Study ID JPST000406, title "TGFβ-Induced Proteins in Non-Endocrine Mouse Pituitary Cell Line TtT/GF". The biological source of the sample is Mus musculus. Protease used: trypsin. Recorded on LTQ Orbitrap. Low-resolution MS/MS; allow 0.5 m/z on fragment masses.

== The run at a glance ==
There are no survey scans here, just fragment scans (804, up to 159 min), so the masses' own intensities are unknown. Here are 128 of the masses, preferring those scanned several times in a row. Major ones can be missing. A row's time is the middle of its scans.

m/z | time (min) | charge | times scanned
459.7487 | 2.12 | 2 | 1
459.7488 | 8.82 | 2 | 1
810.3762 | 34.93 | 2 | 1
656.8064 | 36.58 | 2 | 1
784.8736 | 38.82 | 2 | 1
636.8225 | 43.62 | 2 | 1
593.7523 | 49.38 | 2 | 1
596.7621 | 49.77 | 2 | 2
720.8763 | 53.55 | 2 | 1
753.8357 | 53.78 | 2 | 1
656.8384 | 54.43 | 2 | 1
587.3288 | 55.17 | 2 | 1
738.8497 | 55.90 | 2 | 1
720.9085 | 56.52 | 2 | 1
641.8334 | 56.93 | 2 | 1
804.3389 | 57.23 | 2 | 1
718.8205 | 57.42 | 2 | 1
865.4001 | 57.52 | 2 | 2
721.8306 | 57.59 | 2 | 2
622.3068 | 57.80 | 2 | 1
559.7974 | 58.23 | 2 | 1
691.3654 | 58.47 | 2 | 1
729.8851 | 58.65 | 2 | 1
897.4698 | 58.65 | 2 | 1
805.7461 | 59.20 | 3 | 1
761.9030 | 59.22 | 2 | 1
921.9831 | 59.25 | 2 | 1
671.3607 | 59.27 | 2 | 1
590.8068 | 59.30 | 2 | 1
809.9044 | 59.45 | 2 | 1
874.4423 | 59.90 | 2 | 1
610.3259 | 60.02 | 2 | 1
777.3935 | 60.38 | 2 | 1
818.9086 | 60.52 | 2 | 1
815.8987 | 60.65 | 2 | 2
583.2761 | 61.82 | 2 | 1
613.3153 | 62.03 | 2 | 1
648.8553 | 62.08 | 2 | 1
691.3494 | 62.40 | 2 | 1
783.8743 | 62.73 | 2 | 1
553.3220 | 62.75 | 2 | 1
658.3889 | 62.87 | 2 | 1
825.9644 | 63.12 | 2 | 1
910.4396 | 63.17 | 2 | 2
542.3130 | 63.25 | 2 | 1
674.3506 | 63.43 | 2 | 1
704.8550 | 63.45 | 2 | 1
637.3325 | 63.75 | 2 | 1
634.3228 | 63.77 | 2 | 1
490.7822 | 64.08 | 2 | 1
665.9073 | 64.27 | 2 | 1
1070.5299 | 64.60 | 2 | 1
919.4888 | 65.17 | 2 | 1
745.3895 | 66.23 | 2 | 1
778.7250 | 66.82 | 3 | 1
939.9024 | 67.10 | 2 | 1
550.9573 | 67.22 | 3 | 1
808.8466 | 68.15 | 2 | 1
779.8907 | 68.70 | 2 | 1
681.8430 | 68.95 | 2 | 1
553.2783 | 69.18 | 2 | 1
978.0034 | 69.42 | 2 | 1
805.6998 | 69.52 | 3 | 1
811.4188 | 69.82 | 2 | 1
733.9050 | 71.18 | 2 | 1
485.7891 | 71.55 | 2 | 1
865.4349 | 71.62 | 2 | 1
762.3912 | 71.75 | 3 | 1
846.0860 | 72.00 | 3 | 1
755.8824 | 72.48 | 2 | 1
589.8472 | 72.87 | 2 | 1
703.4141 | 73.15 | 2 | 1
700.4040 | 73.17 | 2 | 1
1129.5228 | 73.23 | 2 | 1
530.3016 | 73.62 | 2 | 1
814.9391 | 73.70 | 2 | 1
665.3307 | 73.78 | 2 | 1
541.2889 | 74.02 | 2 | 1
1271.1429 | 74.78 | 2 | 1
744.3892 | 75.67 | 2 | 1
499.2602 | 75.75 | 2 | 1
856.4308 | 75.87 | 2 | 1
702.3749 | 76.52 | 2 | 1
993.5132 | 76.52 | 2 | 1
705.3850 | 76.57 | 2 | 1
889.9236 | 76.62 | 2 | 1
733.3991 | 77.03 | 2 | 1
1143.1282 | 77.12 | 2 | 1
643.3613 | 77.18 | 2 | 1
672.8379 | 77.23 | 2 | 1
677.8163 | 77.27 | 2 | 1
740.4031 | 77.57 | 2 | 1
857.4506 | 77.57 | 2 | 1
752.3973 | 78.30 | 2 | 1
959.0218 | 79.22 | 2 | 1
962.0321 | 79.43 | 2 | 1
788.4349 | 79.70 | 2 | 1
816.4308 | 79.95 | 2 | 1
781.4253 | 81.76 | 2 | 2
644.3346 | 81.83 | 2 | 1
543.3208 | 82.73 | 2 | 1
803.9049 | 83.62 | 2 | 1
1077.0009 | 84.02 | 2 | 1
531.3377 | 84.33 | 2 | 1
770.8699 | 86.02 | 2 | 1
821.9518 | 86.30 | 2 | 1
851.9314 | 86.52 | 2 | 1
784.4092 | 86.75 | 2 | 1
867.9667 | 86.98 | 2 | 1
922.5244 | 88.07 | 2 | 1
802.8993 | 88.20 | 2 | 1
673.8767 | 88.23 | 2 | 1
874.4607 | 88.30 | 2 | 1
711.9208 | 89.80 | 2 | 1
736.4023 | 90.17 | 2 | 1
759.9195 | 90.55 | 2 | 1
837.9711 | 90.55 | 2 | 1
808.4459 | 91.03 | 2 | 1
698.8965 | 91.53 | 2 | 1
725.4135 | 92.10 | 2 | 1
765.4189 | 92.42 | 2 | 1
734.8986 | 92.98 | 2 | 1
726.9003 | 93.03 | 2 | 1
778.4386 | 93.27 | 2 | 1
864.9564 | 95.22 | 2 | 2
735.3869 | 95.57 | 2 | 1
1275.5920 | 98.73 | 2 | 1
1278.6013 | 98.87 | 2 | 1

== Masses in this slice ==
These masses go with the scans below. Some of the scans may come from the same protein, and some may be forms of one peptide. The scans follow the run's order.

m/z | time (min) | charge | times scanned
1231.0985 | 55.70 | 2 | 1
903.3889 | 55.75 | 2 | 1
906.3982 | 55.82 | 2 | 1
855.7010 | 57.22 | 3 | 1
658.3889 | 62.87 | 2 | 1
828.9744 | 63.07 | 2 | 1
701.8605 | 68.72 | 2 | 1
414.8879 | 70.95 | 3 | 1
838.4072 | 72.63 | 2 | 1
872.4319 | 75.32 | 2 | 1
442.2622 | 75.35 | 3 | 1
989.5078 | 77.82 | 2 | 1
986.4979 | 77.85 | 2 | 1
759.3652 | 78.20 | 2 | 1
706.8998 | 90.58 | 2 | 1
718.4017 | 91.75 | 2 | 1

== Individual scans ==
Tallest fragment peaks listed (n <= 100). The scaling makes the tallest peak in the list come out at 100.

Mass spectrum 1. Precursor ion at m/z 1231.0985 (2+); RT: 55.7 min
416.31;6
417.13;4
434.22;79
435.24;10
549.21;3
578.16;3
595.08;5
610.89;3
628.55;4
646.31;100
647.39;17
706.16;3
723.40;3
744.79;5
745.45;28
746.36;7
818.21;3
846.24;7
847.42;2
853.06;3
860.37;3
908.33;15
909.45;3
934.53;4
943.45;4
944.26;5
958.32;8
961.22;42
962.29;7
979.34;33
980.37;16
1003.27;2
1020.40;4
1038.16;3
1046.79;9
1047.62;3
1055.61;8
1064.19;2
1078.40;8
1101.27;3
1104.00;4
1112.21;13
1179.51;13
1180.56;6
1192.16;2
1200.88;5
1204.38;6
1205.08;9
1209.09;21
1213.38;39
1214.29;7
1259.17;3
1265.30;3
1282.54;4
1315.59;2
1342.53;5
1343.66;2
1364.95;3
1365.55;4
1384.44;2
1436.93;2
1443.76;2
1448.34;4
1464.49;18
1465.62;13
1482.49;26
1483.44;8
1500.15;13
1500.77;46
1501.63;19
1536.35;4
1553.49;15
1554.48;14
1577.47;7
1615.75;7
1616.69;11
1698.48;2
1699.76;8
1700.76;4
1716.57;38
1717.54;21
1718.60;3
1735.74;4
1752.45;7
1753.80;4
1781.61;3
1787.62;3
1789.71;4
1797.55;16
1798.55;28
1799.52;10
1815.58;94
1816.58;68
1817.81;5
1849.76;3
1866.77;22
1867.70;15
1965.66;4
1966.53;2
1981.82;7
Potential peptides:
- THIQDNHDGTYTVAYVPDVPGR(+6.02) (99%)
Explained peaks: 646.31 y6, 1815.58 b16, 434.22 y4, 1816.58 b16 13C, 1500.77 y14, 961.22 b8, 1716.57 b15, 979.34 y9, 1798.55 b16-NH3, 745.45 y7, 1482.49 b13, 1866.77 y17, 1717.54 b15 13C, 1501.63 y14 13C, 1464.49 b13-H2O, 647.39 y6 13C, 980.37 y9 13C, 1797.55 b16-H2O, 1867.70 y17 13C, 1553.49 b14, 908.33 y8, 1554.48 b14 13C, 1465.62 b13-H2O 13C, 1112.21 y20++ or b20++, 1179.51 y11, 435.24 y4 13C, 1799.52 b16-NH3 13C, 1483.44 b13 13C, 1078.40 y10, 1615.75 y15, 1981.82 y18, 746.36 y7 13C, 846.24 b7, 944.26 b8-NH3, 1342.53 y12, 595.08 b5, 1365.55 b12-H2O, 1735.74 y16-NH3, 578.16 b5-NH3, 818.21 a7, 1849.76 y17-NH3, 1265.30 b11-NH3, 549.21 y5, 1101.27 b10-H2O, 909.45 y8 13C, 847.42 b7 13C, 1343.66 y12 13C

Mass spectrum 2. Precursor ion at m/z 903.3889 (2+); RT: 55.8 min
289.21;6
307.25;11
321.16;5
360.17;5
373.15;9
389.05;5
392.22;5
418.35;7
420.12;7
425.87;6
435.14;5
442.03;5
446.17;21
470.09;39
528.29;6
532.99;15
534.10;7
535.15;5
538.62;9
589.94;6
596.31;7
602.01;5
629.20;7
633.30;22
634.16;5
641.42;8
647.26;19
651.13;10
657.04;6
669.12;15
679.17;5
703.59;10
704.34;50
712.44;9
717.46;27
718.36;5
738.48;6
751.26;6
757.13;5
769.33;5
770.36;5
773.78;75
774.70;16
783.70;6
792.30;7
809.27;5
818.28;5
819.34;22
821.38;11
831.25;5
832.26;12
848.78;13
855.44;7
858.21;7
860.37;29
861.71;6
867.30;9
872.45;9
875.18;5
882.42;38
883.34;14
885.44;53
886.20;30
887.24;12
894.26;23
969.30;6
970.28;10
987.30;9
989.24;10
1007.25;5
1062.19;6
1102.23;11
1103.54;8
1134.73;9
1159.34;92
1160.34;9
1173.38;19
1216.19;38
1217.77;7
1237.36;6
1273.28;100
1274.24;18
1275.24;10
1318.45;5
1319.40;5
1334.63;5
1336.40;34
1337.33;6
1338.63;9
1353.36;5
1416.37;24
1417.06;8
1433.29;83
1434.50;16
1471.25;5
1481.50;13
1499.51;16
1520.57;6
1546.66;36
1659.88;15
Potential peptides:
- C(+57.02)VIC(+57.02)GGPGVSDAYYC(+57.02)K (99%)
Explained peaks: 1273.28 y12, 1159.34 y10, 1433.29 y13, 773.78 y14++, 704.34 y5, 470.09 y3, 882.42 b9-H2O, 1216.19 y11, 1546.66 y14, 1336.40 b13, 717.46 y13++, 1416.37 y13-NH3, 894.26 precursor-H2O++, 633.30 y4, 819.34 y6, 647.26 b6, 1173.38 b12, 1274.24 y12 13C, 1499.51 b14, 532.99 b4, 883.34 b9-H2O 13C, 1481.50 b14-H2O, 307.25 y2, 1102.23 b11, 373.15 b3, 1160.34 y10 13C, 987.30 b10, 534.10 b4 13C, 629.20 b6-H2O, 969.30 b10-H2O, 1337.33 b13 13C, 589.94 b5, 1318.45 b13-H2O, 634.16 y4 13C, 1319.40 b13-H2O 13C

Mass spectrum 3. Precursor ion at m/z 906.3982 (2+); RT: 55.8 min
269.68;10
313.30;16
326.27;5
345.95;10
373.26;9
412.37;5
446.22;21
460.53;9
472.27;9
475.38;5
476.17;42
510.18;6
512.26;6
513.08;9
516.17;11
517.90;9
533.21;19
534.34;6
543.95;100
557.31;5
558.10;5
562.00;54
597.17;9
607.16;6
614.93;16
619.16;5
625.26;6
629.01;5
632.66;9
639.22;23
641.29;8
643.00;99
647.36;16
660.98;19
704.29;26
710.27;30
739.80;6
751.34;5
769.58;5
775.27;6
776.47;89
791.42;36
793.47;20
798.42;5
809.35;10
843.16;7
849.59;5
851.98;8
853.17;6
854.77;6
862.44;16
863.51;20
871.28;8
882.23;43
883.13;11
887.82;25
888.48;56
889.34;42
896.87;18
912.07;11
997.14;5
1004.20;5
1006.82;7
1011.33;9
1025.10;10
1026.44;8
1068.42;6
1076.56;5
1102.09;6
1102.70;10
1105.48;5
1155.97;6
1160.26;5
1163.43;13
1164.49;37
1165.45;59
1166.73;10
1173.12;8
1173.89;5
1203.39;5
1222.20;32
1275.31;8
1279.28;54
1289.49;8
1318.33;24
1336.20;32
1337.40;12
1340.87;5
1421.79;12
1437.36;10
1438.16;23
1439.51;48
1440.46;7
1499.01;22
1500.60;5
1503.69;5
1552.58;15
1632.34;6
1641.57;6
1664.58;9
Relative to scan 2, the neutral mass is about 6.02 Da heavier. Recurring here: that scan's b3 and b4. Moved by the same mass: scan 2's y3 to 476.17, y4 to 639.22, y5 to 710.27, y10 to 1165.45, y13 to 1439.51.
Potential peptides:
- C(+57.02)VIC(+57.02)GGPGVSDAYYC(+57.02)K(+6.02) (99%)
Explained peaks: 1165.45 y10, 1439.51 y13, 882.23 b9-H2O, 476.17 y3, 710.27 y5, 639.22 y4, 533.21 b4, 1552.58 y14, 883.13 b9-H2O 13C, 373.26 b3, 1011.33 y8, 1440.46 y13 13C, 1068.42 y9, 1641.57 b15-H2O, 534.34 b4 13C, 619.16 a6

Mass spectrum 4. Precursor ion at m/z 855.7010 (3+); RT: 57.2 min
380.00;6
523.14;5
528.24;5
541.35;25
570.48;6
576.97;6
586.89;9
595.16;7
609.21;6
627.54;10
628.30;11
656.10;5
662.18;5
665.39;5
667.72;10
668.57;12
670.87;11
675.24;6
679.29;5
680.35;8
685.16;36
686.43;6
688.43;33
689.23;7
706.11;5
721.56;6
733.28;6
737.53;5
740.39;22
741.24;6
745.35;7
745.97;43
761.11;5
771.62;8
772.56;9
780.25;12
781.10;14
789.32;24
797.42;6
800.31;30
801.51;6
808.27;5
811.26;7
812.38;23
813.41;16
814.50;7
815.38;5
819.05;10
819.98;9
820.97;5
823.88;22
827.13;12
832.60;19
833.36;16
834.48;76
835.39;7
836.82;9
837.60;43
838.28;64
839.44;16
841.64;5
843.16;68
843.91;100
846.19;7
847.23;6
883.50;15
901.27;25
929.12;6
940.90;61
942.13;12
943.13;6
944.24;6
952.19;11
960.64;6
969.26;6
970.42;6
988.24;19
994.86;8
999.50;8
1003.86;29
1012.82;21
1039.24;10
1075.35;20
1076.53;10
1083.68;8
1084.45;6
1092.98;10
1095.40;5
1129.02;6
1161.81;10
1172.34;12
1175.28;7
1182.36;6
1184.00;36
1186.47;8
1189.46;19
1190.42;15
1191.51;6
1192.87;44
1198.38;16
Potential peptides:
- NGAGLHSASSC(+57.02)FWDSSTDGSC(+57.02)TVR(+6.02) (99%)
Explained peaks: 940.90 b18++, 1192.87 b23++, 745.97 b14++, 685.16 y6, 1184.00 b23-H2O++, 688.43 b13++, 800.31 y7, 1003.86 b20-H2O++, 541.35 y4, 901.27 y8, 789.32 b15++, 823.88 b16-H2O++, 1012.82 b20++, 1075.35 y10, 988.24 y9, 1189.46 b12, 832.60 b16++, 883.50 b17++, 1172.34 y11-H2O or b12-NH3, 780.25 b15-H2O++, 628.30 y5, 1076.53 y10 13C, 1092.98 b21++, 1161.81 y21++, 595.16 b12++, 969.26 b19++, 523.14 y4-H2O

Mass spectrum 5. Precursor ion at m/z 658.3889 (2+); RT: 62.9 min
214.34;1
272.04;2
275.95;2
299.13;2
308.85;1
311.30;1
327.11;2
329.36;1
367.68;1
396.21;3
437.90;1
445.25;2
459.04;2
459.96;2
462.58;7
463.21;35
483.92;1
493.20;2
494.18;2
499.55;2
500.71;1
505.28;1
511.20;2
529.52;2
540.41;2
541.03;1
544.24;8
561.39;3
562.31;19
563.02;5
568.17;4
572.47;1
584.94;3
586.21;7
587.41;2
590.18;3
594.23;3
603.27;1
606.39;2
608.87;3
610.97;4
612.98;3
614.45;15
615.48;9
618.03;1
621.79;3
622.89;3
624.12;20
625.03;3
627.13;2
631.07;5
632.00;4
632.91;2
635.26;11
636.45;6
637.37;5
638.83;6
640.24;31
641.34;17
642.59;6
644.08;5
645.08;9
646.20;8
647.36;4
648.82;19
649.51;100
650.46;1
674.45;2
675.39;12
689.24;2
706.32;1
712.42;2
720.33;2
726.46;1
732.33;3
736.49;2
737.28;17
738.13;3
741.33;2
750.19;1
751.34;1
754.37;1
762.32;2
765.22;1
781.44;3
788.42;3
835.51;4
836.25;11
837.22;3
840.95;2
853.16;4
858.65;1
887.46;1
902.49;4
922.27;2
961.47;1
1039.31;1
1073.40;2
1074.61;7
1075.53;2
Potential peptides:
- QIGDNLIVPGGVK(+6.02) (99%)
Explained peaks: 649.51 precursor-H2O++, 463.21 y5, 624.12 b6-NH3, 562.31 y6, 737.28 b7-NH3, 675.39 y7, 1074.61 y11, 902.49 y9, 835.51 b8-H2O, 396.21 b4-H2O, 788.42 y8, 625.03 b6-NH3 13C, 738.13 b7-NH3 13C, 511.20 b5-NH3, 1075.53 y11 13C

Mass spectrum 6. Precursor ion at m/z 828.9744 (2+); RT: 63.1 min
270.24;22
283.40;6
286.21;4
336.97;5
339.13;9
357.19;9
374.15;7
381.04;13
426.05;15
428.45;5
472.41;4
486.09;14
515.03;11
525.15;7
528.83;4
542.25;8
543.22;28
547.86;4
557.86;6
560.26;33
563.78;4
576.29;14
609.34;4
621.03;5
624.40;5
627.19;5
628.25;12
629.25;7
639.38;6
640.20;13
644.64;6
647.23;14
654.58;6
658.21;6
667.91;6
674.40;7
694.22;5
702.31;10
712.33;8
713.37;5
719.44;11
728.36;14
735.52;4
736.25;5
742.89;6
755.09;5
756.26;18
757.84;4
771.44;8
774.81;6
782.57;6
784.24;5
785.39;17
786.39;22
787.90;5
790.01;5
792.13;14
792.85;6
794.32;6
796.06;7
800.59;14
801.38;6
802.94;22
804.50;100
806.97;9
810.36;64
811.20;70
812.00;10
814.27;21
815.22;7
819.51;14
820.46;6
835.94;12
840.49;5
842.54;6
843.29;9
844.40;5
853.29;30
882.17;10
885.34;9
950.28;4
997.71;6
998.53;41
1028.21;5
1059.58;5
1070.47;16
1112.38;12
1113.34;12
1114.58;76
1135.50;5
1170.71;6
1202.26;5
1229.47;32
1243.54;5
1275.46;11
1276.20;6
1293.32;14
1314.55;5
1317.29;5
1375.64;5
Potential peptides:
- VAVSADPNVPNVIVTR(+6.02) (99%)
Explained peaks: 804.50 y7, 1114.58 y10, 1229.47 y11, 853.29 b9, 543.22 b6, 786.39 y7-H2O, 270.24 b3, 576.29 y5-NH3, 381.04 y3, 640.20 b7, 357.19 b4, 339.13 b4-H2O, 525.15 b6-H2O, 736.25 b8-H2O, 1375.64 b14

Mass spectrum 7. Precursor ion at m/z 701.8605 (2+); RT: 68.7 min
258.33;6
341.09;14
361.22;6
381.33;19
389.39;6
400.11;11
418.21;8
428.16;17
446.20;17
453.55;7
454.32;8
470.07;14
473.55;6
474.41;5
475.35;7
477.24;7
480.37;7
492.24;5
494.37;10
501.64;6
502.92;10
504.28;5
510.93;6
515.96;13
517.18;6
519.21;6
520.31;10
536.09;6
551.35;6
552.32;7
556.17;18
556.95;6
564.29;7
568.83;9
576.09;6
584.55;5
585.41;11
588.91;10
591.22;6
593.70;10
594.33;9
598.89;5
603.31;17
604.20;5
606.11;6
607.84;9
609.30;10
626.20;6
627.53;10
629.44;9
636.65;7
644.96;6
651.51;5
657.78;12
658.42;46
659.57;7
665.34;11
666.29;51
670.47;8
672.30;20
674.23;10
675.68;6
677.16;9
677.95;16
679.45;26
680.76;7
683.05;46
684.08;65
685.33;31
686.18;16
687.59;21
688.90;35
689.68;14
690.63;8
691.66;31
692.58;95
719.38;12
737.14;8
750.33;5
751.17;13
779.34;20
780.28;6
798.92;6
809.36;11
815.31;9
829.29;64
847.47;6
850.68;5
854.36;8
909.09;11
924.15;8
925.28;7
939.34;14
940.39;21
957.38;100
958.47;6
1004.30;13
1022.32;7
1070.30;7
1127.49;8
Potential peptides:
- MGSGIQYGDISLR(+6.02) (99%)
Explained peaks: 957.38 y8, 692.58 precursor-H2O++, 829.29 y7, 666.29 y6, 940.39 y8-NH3, 381.33 y3, 556.17 b6-H2O, 428.16 b5-H2O, 446.20 b5, 1004.30 b10-H2O, 719.38 b7-H2O, 609.30 y5, 494.37 y4, 607.84 y11++, 418.21 a5, 737.14 b7, 1127.49 y10, 1022.32 b10, 477.24 y4-NH3, 591.22 y5-H2O, 958.47 y8 13C

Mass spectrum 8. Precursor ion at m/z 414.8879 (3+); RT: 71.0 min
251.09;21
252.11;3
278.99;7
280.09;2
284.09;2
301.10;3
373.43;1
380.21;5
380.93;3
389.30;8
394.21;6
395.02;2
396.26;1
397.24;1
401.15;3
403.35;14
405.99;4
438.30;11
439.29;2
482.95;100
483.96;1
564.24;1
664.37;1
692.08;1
Potential peptides:
- DYYHILGIDK(+6.02) (99%)
Explained peaks: 482.95 y8++, 251.09 a2 or y2-NH3, 403.35 b6++, 438.30 y4, 278.99 b2, 394.21 b6-H2O++, 401.15 y7++, 439.29 y4 13C, 664.37 y6

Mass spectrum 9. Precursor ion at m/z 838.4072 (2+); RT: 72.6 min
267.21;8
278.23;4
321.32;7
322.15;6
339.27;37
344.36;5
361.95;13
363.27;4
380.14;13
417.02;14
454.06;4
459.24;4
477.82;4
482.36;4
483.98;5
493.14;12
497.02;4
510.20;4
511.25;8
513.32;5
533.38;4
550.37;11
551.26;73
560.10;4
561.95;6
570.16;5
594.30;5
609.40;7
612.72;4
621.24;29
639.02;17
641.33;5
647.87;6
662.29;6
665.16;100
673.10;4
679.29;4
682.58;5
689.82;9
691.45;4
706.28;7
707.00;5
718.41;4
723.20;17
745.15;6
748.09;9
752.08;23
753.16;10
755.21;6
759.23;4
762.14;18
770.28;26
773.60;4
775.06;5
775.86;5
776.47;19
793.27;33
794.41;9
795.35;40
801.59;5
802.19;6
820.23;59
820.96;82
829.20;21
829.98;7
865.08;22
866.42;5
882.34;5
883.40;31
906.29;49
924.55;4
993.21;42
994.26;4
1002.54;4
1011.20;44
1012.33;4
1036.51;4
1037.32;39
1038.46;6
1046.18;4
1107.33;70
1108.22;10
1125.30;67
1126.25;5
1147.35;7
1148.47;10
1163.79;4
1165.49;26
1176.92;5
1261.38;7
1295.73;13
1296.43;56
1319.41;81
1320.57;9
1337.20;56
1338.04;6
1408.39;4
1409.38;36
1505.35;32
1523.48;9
Potential peptides:
- EHIMQMLQNPDWK(+6.02) (99%)
Explained peaks: 665.16 y5, 1319.41 b11-H2O, 551.26 y4, 1107.33 b9-H2O, 1125.30 b9, 1296.43 y10, 1337.20 b11, 906.29 y7, 1011.20 b8, 993.21 b8-H2O, 1037.32 y8, 339.27 y2, 1409.38 y11, 793.27 y6, 883.40 b7, 621.24 b5-H2O, 770.28 b6, 1165.49 y9, 752.08 b6-H2O, 865.08 b7-H2O, 829.20 precursor-H2O++, 762.14 b12++, 639.02 b5, 361.95 b3-H2O, 380.14 b3, 493.14 b4-H2O, 1148.47 y9-NH3, 1108.22 b9-H2O 13C, 1523.48 b12, 794.41 y6 13C, 1320.57 b11-H2O 13C, 511.25 b4, 1147.35 y9-H2O, 1038.46 y8 13C, 1338.04 b11 13C, 1126.25 b9 13C, 1012.33 b8 13C, 454.06 y3

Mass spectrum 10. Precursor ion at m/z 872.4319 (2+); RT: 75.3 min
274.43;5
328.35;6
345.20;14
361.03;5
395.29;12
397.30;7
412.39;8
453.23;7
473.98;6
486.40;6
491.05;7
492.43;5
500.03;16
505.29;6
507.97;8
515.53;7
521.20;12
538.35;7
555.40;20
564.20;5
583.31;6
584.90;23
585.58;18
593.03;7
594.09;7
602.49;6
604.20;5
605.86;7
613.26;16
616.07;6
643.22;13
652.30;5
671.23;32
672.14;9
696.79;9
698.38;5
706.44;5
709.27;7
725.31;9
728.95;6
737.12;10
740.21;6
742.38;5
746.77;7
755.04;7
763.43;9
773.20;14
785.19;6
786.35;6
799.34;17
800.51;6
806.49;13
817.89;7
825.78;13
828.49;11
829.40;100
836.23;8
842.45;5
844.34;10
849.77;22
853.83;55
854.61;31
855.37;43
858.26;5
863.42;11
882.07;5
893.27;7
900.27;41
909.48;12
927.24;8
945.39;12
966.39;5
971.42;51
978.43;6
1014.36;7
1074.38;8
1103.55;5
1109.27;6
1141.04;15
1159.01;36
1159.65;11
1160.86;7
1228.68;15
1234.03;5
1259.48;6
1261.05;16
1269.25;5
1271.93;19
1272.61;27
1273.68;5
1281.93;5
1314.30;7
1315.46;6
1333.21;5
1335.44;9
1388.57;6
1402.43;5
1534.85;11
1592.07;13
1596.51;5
Potential peptides:
- VGDTVLGMATQC(+57.02)VQMK(+6.02) (99%)
Explained peaks: 971.42 y8, 900.27 y7, 671.23 y5, 1272.61 y11, 799.34 y6, 773.20 b8, 345.20 a4, 945.39 b10, 1159.65 y10, 863.42 precursor-H2O++, 737.12 y13++, 844.34 b9, 672.14 y5 13C, 412.39 y3, 800.51 y6 13C, 1273.68 y11 13C

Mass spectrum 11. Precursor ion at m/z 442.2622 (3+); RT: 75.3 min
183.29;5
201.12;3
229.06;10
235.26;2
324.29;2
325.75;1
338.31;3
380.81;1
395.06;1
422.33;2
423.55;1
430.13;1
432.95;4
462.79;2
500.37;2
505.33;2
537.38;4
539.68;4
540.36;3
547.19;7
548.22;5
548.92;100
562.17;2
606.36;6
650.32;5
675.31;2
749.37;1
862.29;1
Potential peptides:
- LDPHLVLDQLR(+6.02) (99%)
Explained peaks: 548.92 y9++, 229.06 b2, 606.36 y10++, 650.32 y5, 537.38 y4, 539.68 y9-H2O++, 201.12 a2, 338.31 b6++, 675.31 b6, 749.37 y6

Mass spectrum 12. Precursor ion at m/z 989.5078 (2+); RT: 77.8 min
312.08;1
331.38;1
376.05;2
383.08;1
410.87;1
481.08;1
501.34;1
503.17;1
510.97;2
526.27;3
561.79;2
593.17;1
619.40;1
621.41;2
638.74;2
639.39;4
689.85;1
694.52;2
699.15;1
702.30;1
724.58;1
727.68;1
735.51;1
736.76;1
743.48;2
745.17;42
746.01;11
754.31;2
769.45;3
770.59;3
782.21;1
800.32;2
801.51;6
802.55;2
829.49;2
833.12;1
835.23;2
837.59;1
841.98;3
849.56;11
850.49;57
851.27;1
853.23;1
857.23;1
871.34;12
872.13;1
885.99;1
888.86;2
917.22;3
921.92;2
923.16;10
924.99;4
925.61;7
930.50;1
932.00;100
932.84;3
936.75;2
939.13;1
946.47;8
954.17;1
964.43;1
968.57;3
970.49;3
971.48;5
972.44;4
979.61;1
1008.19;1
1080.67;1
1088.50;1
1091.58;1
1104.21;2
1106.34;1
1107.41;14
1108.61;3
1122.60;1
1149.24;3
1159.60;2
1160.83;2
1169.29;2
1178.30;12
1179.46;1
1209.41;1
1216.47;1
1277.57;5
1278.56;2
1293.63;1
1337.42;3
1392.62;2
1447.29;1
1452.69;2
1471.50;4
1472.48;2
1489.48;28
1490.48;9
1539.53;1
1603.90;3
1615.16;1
Potential peptides:
- DYPLPDVAHVTMLSASQK(+6.02) (99%)
Explained peaks: 932.00 y17++, 850.49 y16++, 745.17 y14++, 1489.48 y14, 1107.41 y10 or b10, 1178.30 y11, 871.34 b8 or y8, 849.56 b16++, 923.16 y17-H2O++, 1490.48 y14 13C, 1277.57 y12, 1471.50 y14-H2O, 526.27 y5, 970.49 y9, 1452.69 b13, 1472.48 y14-H2O 13C, 1278.56 y12 13C, 1179.46 y11 13C

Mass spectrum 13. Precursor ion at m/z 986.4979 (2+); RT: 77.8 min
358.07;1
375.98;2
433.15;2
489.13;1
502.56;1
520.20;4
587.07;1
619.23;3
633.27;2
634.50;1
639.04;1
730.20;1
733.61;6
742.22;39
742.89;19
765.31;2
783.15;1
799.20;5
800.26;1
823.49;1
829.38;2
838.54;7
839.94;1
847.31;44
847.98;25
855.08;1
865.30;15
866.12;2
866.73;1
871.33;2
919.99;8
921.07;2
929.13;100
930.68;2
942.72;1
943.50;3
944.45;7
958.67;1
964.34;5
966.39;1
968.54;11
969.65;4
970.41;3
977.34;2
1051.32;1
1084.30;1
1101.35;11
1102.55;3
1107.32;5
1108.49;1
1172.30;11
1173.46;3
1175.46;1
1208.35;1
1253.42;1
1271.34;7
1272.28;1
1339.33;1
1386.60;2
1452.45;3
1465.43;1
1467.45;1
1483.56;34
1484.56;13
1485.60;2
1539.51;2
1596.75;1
Against scan 12, the neutral mass is about 6.02 Da lighter. The peaks in common include scan 12's b13. Shifted by that mass: that scan's y5 to 520.20, y9 to 964.34, y11 to 1172.30, y12 to 1271.34, y14 to 1483.56.
Potential peptides:
- DYPLPDVAHVTMLSASQK (99%)
Explained peaks: 929.13 y17++, 847.31 y16++, 742.22 y14++, 1483.56 y14, 865.30 y8, 1484.56 y14 13C, 1172.30 y11, 1101.35 y10, 919.99 y17-H2O++, 1271.34 y12, 1107.32 b10, 964.34 y9, 520.20 y5, 1452.45 b13, 1173.46 y11 13C, 1386.60 y13, 633.27 y6, 866.12 y8 13C, 1272.28 y12 13C, 1108.49 b10 13C

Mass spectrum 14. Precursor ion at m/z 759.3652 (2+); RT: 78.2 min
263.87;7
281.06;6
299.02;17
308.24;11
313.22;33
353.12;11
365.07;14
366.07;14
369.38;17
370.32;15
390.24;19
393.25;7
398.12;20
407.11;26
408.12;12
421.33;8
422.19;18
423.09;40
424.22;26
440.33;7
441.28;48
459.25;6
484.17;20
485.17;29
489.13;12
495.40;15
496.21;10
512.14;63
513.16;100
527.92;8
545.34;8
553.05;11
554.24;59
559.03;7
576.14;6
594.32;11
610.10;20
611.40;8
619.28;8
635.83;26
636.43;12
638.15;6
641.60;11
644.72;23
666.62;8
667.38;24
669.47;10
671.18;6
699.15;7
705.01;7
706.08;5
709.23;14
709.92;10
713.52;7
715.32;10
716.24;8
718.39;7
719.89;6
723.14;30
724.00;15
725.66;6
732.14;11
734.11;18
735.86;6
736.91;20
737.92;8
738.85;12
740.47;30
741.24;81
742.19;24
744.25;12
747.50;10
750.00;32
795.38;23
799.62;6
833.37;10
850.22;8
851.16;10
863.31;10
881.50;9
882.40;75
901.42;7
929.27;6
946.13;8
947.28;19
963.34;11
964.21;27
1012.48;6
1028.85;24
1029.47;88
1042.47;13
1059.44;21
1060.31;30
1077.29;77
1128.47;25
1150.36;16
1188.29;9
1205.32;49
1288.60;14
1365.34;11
Potential peptides:
- NDC(+57.02)VFSQLLQC(+57.02)K(+6.02) (99%)
Explained peaks: 1029.47 y8, 1077.29 b9, 882.40 y7, 554.24 y4, 1205.32 b10, 441.28 y3, 423.09 y3-H2O, 313.22 y2, 750.00 precursor-H2O++, 723.14 b6, 1060.31 b9-NH3, 964.21 b8, 1128.47 y9, 667.38 y5, 644.72 y10++, 795.38 y6, 1059.44 b9-H2O, 398.12 y6++, 947.28 b8-NH3, 724.00 b6 13C, 1288.60 y10, 489.13 b4, 1365.34 b11, 851.16 b7, 705.01 b6-H2O, 1012.48 y8-NH3

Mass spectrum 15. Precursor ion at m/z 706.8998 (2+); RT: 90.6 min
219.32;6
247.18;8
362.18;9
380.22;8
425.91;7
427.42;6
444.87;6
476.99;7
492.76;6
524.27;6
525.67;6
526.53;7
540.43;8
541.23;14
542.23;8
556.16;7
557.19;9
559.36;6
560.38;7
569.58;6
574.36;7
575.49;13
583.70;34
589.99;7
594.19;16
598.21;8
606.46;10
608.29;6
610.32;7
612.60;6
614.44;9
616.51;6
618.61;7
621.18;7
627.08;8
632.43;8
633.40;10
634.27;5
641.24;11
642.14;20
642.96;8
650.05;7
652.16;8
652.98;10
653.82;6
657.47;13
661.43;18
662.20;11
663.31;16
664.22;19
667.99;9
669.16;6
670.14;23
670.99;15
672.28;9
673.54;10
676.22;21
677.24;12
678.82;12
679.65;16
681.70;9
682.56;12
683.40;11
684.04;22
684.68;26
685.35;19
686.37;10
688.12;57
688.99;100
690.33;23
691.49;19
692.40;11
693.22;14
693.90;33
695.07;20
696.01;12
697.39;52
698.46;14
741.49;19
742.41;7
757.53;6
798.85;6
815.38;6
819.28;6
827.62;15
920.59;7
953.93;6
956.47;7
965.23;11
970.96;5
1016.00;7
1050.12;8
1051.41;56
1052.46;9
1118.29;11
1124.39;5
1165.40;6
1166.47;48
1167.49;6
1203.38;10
Potential peptides:
- VFDPNVFTIGLGK(+6.02) (99%)
Explained peaks: 1051.41 y10, 1166.47 y11, 583.70 y11++, 741.49 y7, 594.19 y6, 657.47 y12++, 1203.38 b11, 672.28 b6, 1052.46 y10 13C, 380.22 y4, 247.18 b2, 556.16 b5-NH3, 742.41 y7 13C, 819.28 b7, 1167.49 y11 13C

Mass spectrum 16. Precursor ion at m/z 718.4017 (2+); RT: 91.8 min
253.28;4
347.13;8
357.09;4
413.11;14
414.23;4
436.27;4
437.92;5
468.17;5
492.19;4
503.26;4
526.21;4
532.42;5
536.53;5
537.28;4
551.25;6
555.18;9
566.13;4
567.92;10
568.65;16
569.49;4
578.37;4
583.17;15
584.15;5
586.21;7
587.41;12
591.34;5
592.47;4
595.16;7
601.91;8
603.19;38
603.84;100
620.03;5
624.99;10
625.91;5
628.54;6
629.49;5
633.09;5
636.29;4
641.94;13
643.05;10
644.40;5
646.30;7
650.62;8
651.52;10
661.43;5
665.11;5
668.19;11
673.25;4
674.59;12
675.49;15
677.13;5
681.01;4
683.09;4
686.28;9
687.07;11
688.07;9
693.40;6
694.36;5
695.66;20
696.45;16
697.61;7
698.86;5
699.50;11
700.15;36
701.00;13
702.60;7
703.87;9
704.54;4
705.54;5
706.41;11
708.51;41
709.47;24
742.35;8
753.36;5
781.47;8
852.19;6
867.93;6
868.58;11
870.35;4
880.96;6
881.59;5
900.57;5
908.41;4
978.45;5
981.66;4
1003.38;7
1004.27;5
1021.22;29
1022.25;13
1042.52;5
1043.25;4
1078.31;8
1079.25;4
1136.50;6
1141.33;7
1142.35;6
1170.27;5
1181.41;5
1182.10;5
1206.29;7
Potential peptides:
- NDPQLSLISAMIK(+6.02) (99%)
Explained peaks: 603.84 y11++, 668.19 y6, 868.58 y8, 555.18 y5, 781.47 y7, 551.25 b5-NH3, 468.17 y4, 981.66 y9

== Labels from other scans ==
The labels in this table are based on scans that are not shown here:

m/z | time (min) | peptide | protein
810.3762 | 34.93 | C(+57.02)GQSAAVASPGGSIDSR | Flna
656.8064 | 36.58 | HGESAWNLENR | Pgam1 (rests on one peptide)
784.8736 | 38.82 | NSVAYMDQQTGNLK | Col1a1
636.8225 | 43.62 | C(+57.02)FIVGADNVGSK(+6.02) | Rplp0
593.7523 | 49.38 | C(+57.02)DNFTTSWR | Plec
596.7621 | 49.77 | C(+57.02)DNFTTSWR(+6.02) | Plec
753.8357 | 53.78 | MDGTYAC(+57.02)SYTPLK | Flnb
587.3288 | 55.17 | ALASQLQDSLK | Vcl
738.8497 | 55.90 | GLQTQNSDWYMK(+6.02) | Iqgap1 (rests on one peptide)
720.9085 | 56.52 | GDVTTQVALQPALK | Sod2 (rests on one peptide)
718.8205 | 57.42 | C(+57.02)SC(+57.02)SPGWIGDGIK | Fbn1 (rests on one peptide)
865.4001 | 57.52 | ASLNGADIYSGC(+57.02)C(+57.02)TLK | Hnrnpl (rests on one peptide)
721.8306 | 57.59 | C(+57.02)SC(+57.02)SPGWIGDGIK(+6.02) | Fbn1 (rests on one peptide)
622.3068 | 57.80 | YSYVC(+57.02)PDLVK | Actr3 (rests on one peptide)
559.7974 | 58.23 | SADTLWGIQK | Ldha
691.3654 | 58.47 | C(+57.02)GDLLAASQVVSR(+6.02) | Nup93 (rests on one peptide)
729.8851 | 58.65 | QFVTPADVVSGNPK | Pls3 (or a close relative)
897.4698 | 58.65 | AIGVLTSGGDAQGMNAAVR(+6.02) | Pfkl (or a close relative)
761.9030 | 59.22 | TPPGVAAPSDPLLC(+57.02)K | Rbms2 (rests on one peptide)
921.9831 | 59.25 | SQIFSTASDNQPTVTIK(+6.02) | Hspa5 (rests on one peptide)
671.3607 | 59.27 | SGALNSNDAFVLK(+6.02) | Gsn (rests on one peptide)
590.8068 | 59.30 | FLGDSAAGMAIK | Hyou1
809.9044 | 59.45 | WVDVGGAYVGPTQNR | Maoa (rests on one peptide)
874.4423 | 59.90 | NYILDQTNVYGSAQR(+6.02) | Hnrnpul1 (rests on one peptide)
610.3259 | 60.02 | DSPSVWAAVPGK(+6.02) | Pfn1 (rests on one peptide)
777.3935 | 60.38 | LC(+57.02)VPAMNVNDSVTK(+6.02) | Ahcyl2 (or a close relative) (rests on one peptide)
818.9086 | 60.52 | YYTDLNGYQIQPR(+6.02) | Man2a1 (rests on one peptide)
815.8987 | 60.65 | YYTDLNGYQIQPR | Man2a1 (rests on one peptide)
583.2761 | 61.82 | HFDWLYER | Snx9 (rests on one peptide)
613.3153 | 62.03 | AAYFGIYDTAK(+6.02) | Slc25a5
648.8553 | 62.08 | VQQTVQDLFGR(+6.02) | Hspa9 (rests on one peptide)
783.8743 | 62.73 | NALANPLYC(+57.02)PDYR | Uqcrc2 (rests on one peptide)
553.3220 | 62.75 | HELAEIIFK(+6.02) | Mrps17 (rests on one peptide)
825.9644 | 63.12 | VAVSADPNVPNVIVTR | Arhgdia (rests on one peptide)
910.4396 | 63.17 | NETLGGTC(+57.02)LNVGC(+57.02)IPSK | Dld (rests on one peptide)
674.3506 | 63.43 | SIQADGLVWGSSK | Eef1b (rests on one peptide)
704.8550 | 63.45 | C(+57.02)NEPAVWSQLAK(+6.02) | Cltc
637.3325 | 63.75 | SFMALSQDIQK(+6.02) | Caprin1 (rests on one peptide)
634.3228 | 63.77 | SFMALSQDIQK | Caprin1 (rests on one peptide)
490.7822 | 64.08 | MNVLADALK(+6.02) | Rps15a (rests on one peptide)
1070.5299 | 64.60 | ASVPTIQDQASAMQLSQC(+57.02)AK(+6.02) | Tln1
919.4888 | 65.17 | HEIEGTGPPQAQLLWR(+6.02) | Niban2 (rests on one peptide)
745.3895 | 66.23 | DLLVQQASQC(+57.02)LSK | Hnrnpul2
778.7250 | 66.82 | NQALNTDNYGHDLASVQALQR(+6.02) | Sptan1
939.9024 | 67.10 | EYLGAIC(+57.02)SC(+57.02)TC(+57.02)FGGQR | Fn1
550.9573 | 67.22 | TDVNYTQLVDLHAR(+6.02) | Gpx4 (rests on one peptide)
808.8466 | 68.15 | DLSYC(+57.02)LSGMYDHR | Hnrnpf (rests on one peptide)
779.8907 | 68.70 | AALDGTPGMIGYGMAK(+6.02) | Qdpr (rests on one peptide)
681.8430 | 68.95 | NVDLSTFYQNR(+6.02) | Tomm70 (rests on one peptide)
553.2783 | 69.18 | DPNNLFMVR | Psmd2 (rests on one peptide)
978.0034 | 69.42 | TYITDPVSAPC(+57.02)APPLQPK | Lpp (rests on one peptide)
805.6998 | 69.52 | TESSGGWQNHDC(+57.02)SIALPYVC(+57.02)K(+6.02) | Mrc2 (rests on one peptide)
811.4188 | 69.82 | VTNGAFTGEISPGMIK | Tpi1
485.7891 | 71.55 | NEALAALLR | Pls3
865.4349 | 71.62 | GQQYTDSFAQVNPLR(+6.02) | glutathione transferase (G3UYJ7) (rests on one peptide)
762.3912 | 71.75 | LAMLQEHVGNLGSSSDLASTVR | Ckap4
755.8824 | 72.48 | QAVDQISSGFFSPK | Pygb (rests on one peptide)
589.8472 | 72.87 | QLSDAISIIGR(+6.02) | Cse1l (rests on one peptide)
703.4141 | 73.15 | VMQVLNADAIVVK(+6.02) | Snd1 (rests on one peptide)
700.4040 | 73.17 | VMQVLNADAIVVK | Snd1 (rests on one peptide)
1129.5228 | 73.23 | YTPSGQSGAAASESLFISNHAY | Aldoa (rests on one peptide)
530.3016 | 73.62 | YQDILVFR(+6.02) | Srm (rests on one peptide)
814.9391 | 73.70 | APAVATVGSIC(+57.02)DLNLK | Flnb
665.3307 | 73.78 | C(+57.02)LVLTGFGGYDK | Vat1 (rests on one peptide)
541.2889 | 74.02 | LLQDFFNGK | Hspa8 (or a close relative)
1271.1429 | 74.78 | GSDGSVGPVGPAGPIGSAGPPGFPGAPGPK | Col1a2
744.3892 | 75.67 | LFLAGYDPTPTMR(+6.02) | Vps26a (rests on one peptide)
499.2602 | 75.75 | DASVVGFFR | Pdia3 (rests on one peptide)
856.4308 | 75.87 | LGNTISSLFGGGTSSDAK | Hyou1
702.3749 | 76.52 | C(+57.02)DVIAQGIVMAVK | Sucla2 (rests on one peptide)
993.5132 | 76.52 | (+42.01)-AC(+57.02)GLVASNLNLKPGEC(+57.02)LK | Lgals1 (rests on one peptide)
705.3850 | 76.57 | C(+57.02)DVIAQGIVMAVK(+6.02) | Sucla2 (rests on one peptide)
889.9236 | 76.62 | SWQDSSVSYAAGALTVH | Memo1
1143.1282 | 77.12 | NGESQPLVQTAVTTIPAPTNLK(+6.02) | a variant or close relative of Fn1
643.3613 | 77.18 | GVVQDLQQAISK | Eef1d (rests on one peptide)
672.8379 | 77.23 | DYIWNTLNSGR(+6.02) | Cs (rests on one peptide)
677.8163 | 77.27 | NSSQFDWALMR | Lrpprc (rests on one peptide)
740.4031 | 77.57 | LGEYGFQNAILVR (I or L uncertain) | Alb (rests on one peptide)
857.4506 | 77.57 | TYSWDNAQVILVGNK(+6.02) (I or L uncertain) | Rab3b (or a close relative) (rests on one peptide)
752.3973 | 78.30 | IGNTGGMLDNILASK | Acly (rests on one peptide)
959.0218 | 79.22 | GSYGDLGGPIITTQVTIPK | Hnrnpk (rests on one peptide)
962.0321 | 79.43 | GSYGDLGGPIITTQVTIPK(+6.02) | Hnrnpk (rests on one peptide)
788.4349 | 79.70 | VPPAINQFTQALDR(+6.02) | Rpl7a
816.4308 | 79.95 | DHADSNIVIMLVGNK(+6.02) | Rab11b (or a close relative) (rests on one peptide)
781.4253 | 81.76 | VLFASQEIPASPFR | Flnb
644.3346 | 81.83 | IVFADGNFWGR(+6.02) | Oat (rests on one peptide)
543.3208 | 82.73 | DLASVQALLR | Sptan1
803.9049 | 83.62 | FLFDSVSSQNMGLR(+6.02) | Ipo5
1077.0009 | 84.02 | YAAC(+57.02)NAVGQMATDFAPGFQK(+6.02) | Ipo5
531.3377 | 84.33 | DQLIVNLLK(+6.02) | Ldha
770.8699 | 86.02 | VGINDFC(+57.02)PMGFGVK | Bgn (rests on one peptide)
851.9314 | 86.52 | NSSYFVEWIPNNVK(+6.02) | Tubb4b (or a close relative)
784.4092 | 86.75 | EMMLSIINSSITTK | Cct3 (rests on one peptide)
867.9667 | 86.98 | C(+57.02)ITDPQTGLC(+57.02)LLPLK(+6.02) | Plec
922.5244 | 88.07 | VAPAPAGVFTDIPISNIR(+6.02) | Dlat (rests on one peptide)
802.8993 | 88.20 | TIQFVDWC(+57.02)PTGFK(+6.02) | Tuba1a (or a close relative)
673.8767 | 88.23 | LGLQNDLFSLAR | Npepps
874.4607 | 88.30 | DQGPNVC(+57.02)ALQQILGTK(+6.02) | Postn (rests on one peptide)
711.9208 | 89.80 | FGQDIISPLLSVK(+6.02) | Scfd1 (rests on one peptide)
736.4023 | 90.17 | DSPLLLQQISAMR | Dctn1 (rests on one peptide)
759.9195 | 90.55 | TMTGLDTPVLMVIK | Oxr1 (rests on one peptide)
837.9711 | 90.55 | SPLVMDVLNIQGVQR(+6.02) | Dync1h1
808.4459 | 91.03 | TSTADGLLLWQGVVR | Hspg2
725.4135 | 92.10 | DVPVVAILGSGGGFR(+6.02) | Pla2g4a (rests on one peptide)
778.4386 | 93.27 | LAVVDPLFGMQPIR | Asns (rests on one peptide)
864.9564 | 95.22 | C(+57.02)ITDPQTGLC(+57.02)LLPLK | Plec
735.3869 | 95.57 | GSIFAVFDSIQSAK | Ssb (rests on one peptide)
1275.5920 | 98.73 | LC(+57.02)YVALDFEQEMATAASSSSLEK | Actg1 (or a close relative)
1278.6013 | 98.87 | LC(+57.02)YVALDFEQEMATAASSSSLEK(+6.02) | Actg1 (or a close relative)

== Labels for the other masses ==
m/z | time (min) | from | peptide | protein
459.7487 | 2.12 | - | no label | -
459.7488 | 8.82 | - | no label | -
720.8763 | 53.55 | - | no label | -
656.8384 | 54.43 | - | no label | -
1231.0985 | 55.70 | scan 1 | THIQDNHDGTYTVAYVPDVPGR(+6.02) | Flna
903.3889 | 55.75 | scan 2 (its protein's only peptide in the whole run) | C(+57.02)VIC(+57.02)GGPGVSDAYYC(+57.02)K | Phf5a (rests on one peptide)
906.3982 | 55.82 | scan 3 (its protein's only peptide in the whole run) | C(+57.02)VIC(+57.02)GGPGVSDAYYC(+57.02)K(+6.02) | Phf5a (rests on one peptide)
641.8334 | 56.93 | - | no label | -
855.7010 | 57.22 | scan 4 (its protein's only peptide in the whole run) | NGAGLHSASSC(+57.02)FWDSSTDGSC(+57.02)TVR(+6.02) | Dynlt1 (rests on one peptide)
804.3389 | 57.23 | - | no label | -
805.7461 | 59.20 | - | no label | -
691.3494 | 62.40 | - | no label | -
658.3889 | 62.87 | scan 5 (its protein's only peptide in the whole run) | QIGDNLIVPGGVK(+6.02) | Dpysl3 (rests on one peptide)
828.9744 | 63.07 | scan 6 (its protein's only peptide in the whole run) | VAVSADPNVPNVIVTR(+6.02) | Arhgdia (rests on one peptide)
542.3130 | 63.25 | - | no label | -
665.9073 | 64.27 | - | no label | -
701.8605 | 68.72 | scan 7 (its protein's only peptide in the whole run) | MGSGIQYGDISLR(+6.02) | Rab4b (rests on one peptide)
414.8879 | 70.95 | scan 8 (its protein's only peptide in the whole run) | DYYHILGIDK(+6.02) | Dnajb4 (rests on one peptide)
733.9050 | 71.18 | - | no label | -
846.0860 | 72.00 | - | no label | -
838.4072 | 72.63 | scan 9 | EHIMQMLQNPDWK(+6.02) | Ipo5
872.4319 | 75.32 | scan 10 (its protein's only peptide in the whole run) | VGDTVLGMATQC(+57.02)VQMK(+6.02) | Ago2 (rests on one peptide)
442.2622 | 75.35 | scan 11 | LDPHLVLDQLR(+6.02) | Myh9 (or a close relative)
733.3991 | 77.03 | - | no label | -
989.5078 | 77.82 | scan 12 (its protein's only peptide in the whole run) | DYPLPDVAHVTMLSASQK(+6.02) | Cox4i1 (rests on one peptide)
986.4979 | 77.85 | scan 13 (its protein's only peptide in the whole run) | DYPLPDVAHVTMLSASQK | Cox4i1 (rests on one peptide)
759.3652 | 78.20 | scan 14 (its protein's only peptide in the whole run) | NDC(+57.02)VFSQLLQC(+57.02)K(+6.02) | Ankfy1 (rests on one peptide)
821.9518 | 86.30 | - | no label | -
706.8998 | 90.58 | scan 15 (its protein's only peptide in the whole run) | VFDPNVFTIGLGK(+6.02) | Crybg1 (rests on one peptide)
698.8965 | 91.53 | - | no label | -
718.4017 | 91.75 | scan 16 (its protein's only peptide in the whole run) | NDPQLSLISAMIK(+6.02) | Stam (rests on one peptide)
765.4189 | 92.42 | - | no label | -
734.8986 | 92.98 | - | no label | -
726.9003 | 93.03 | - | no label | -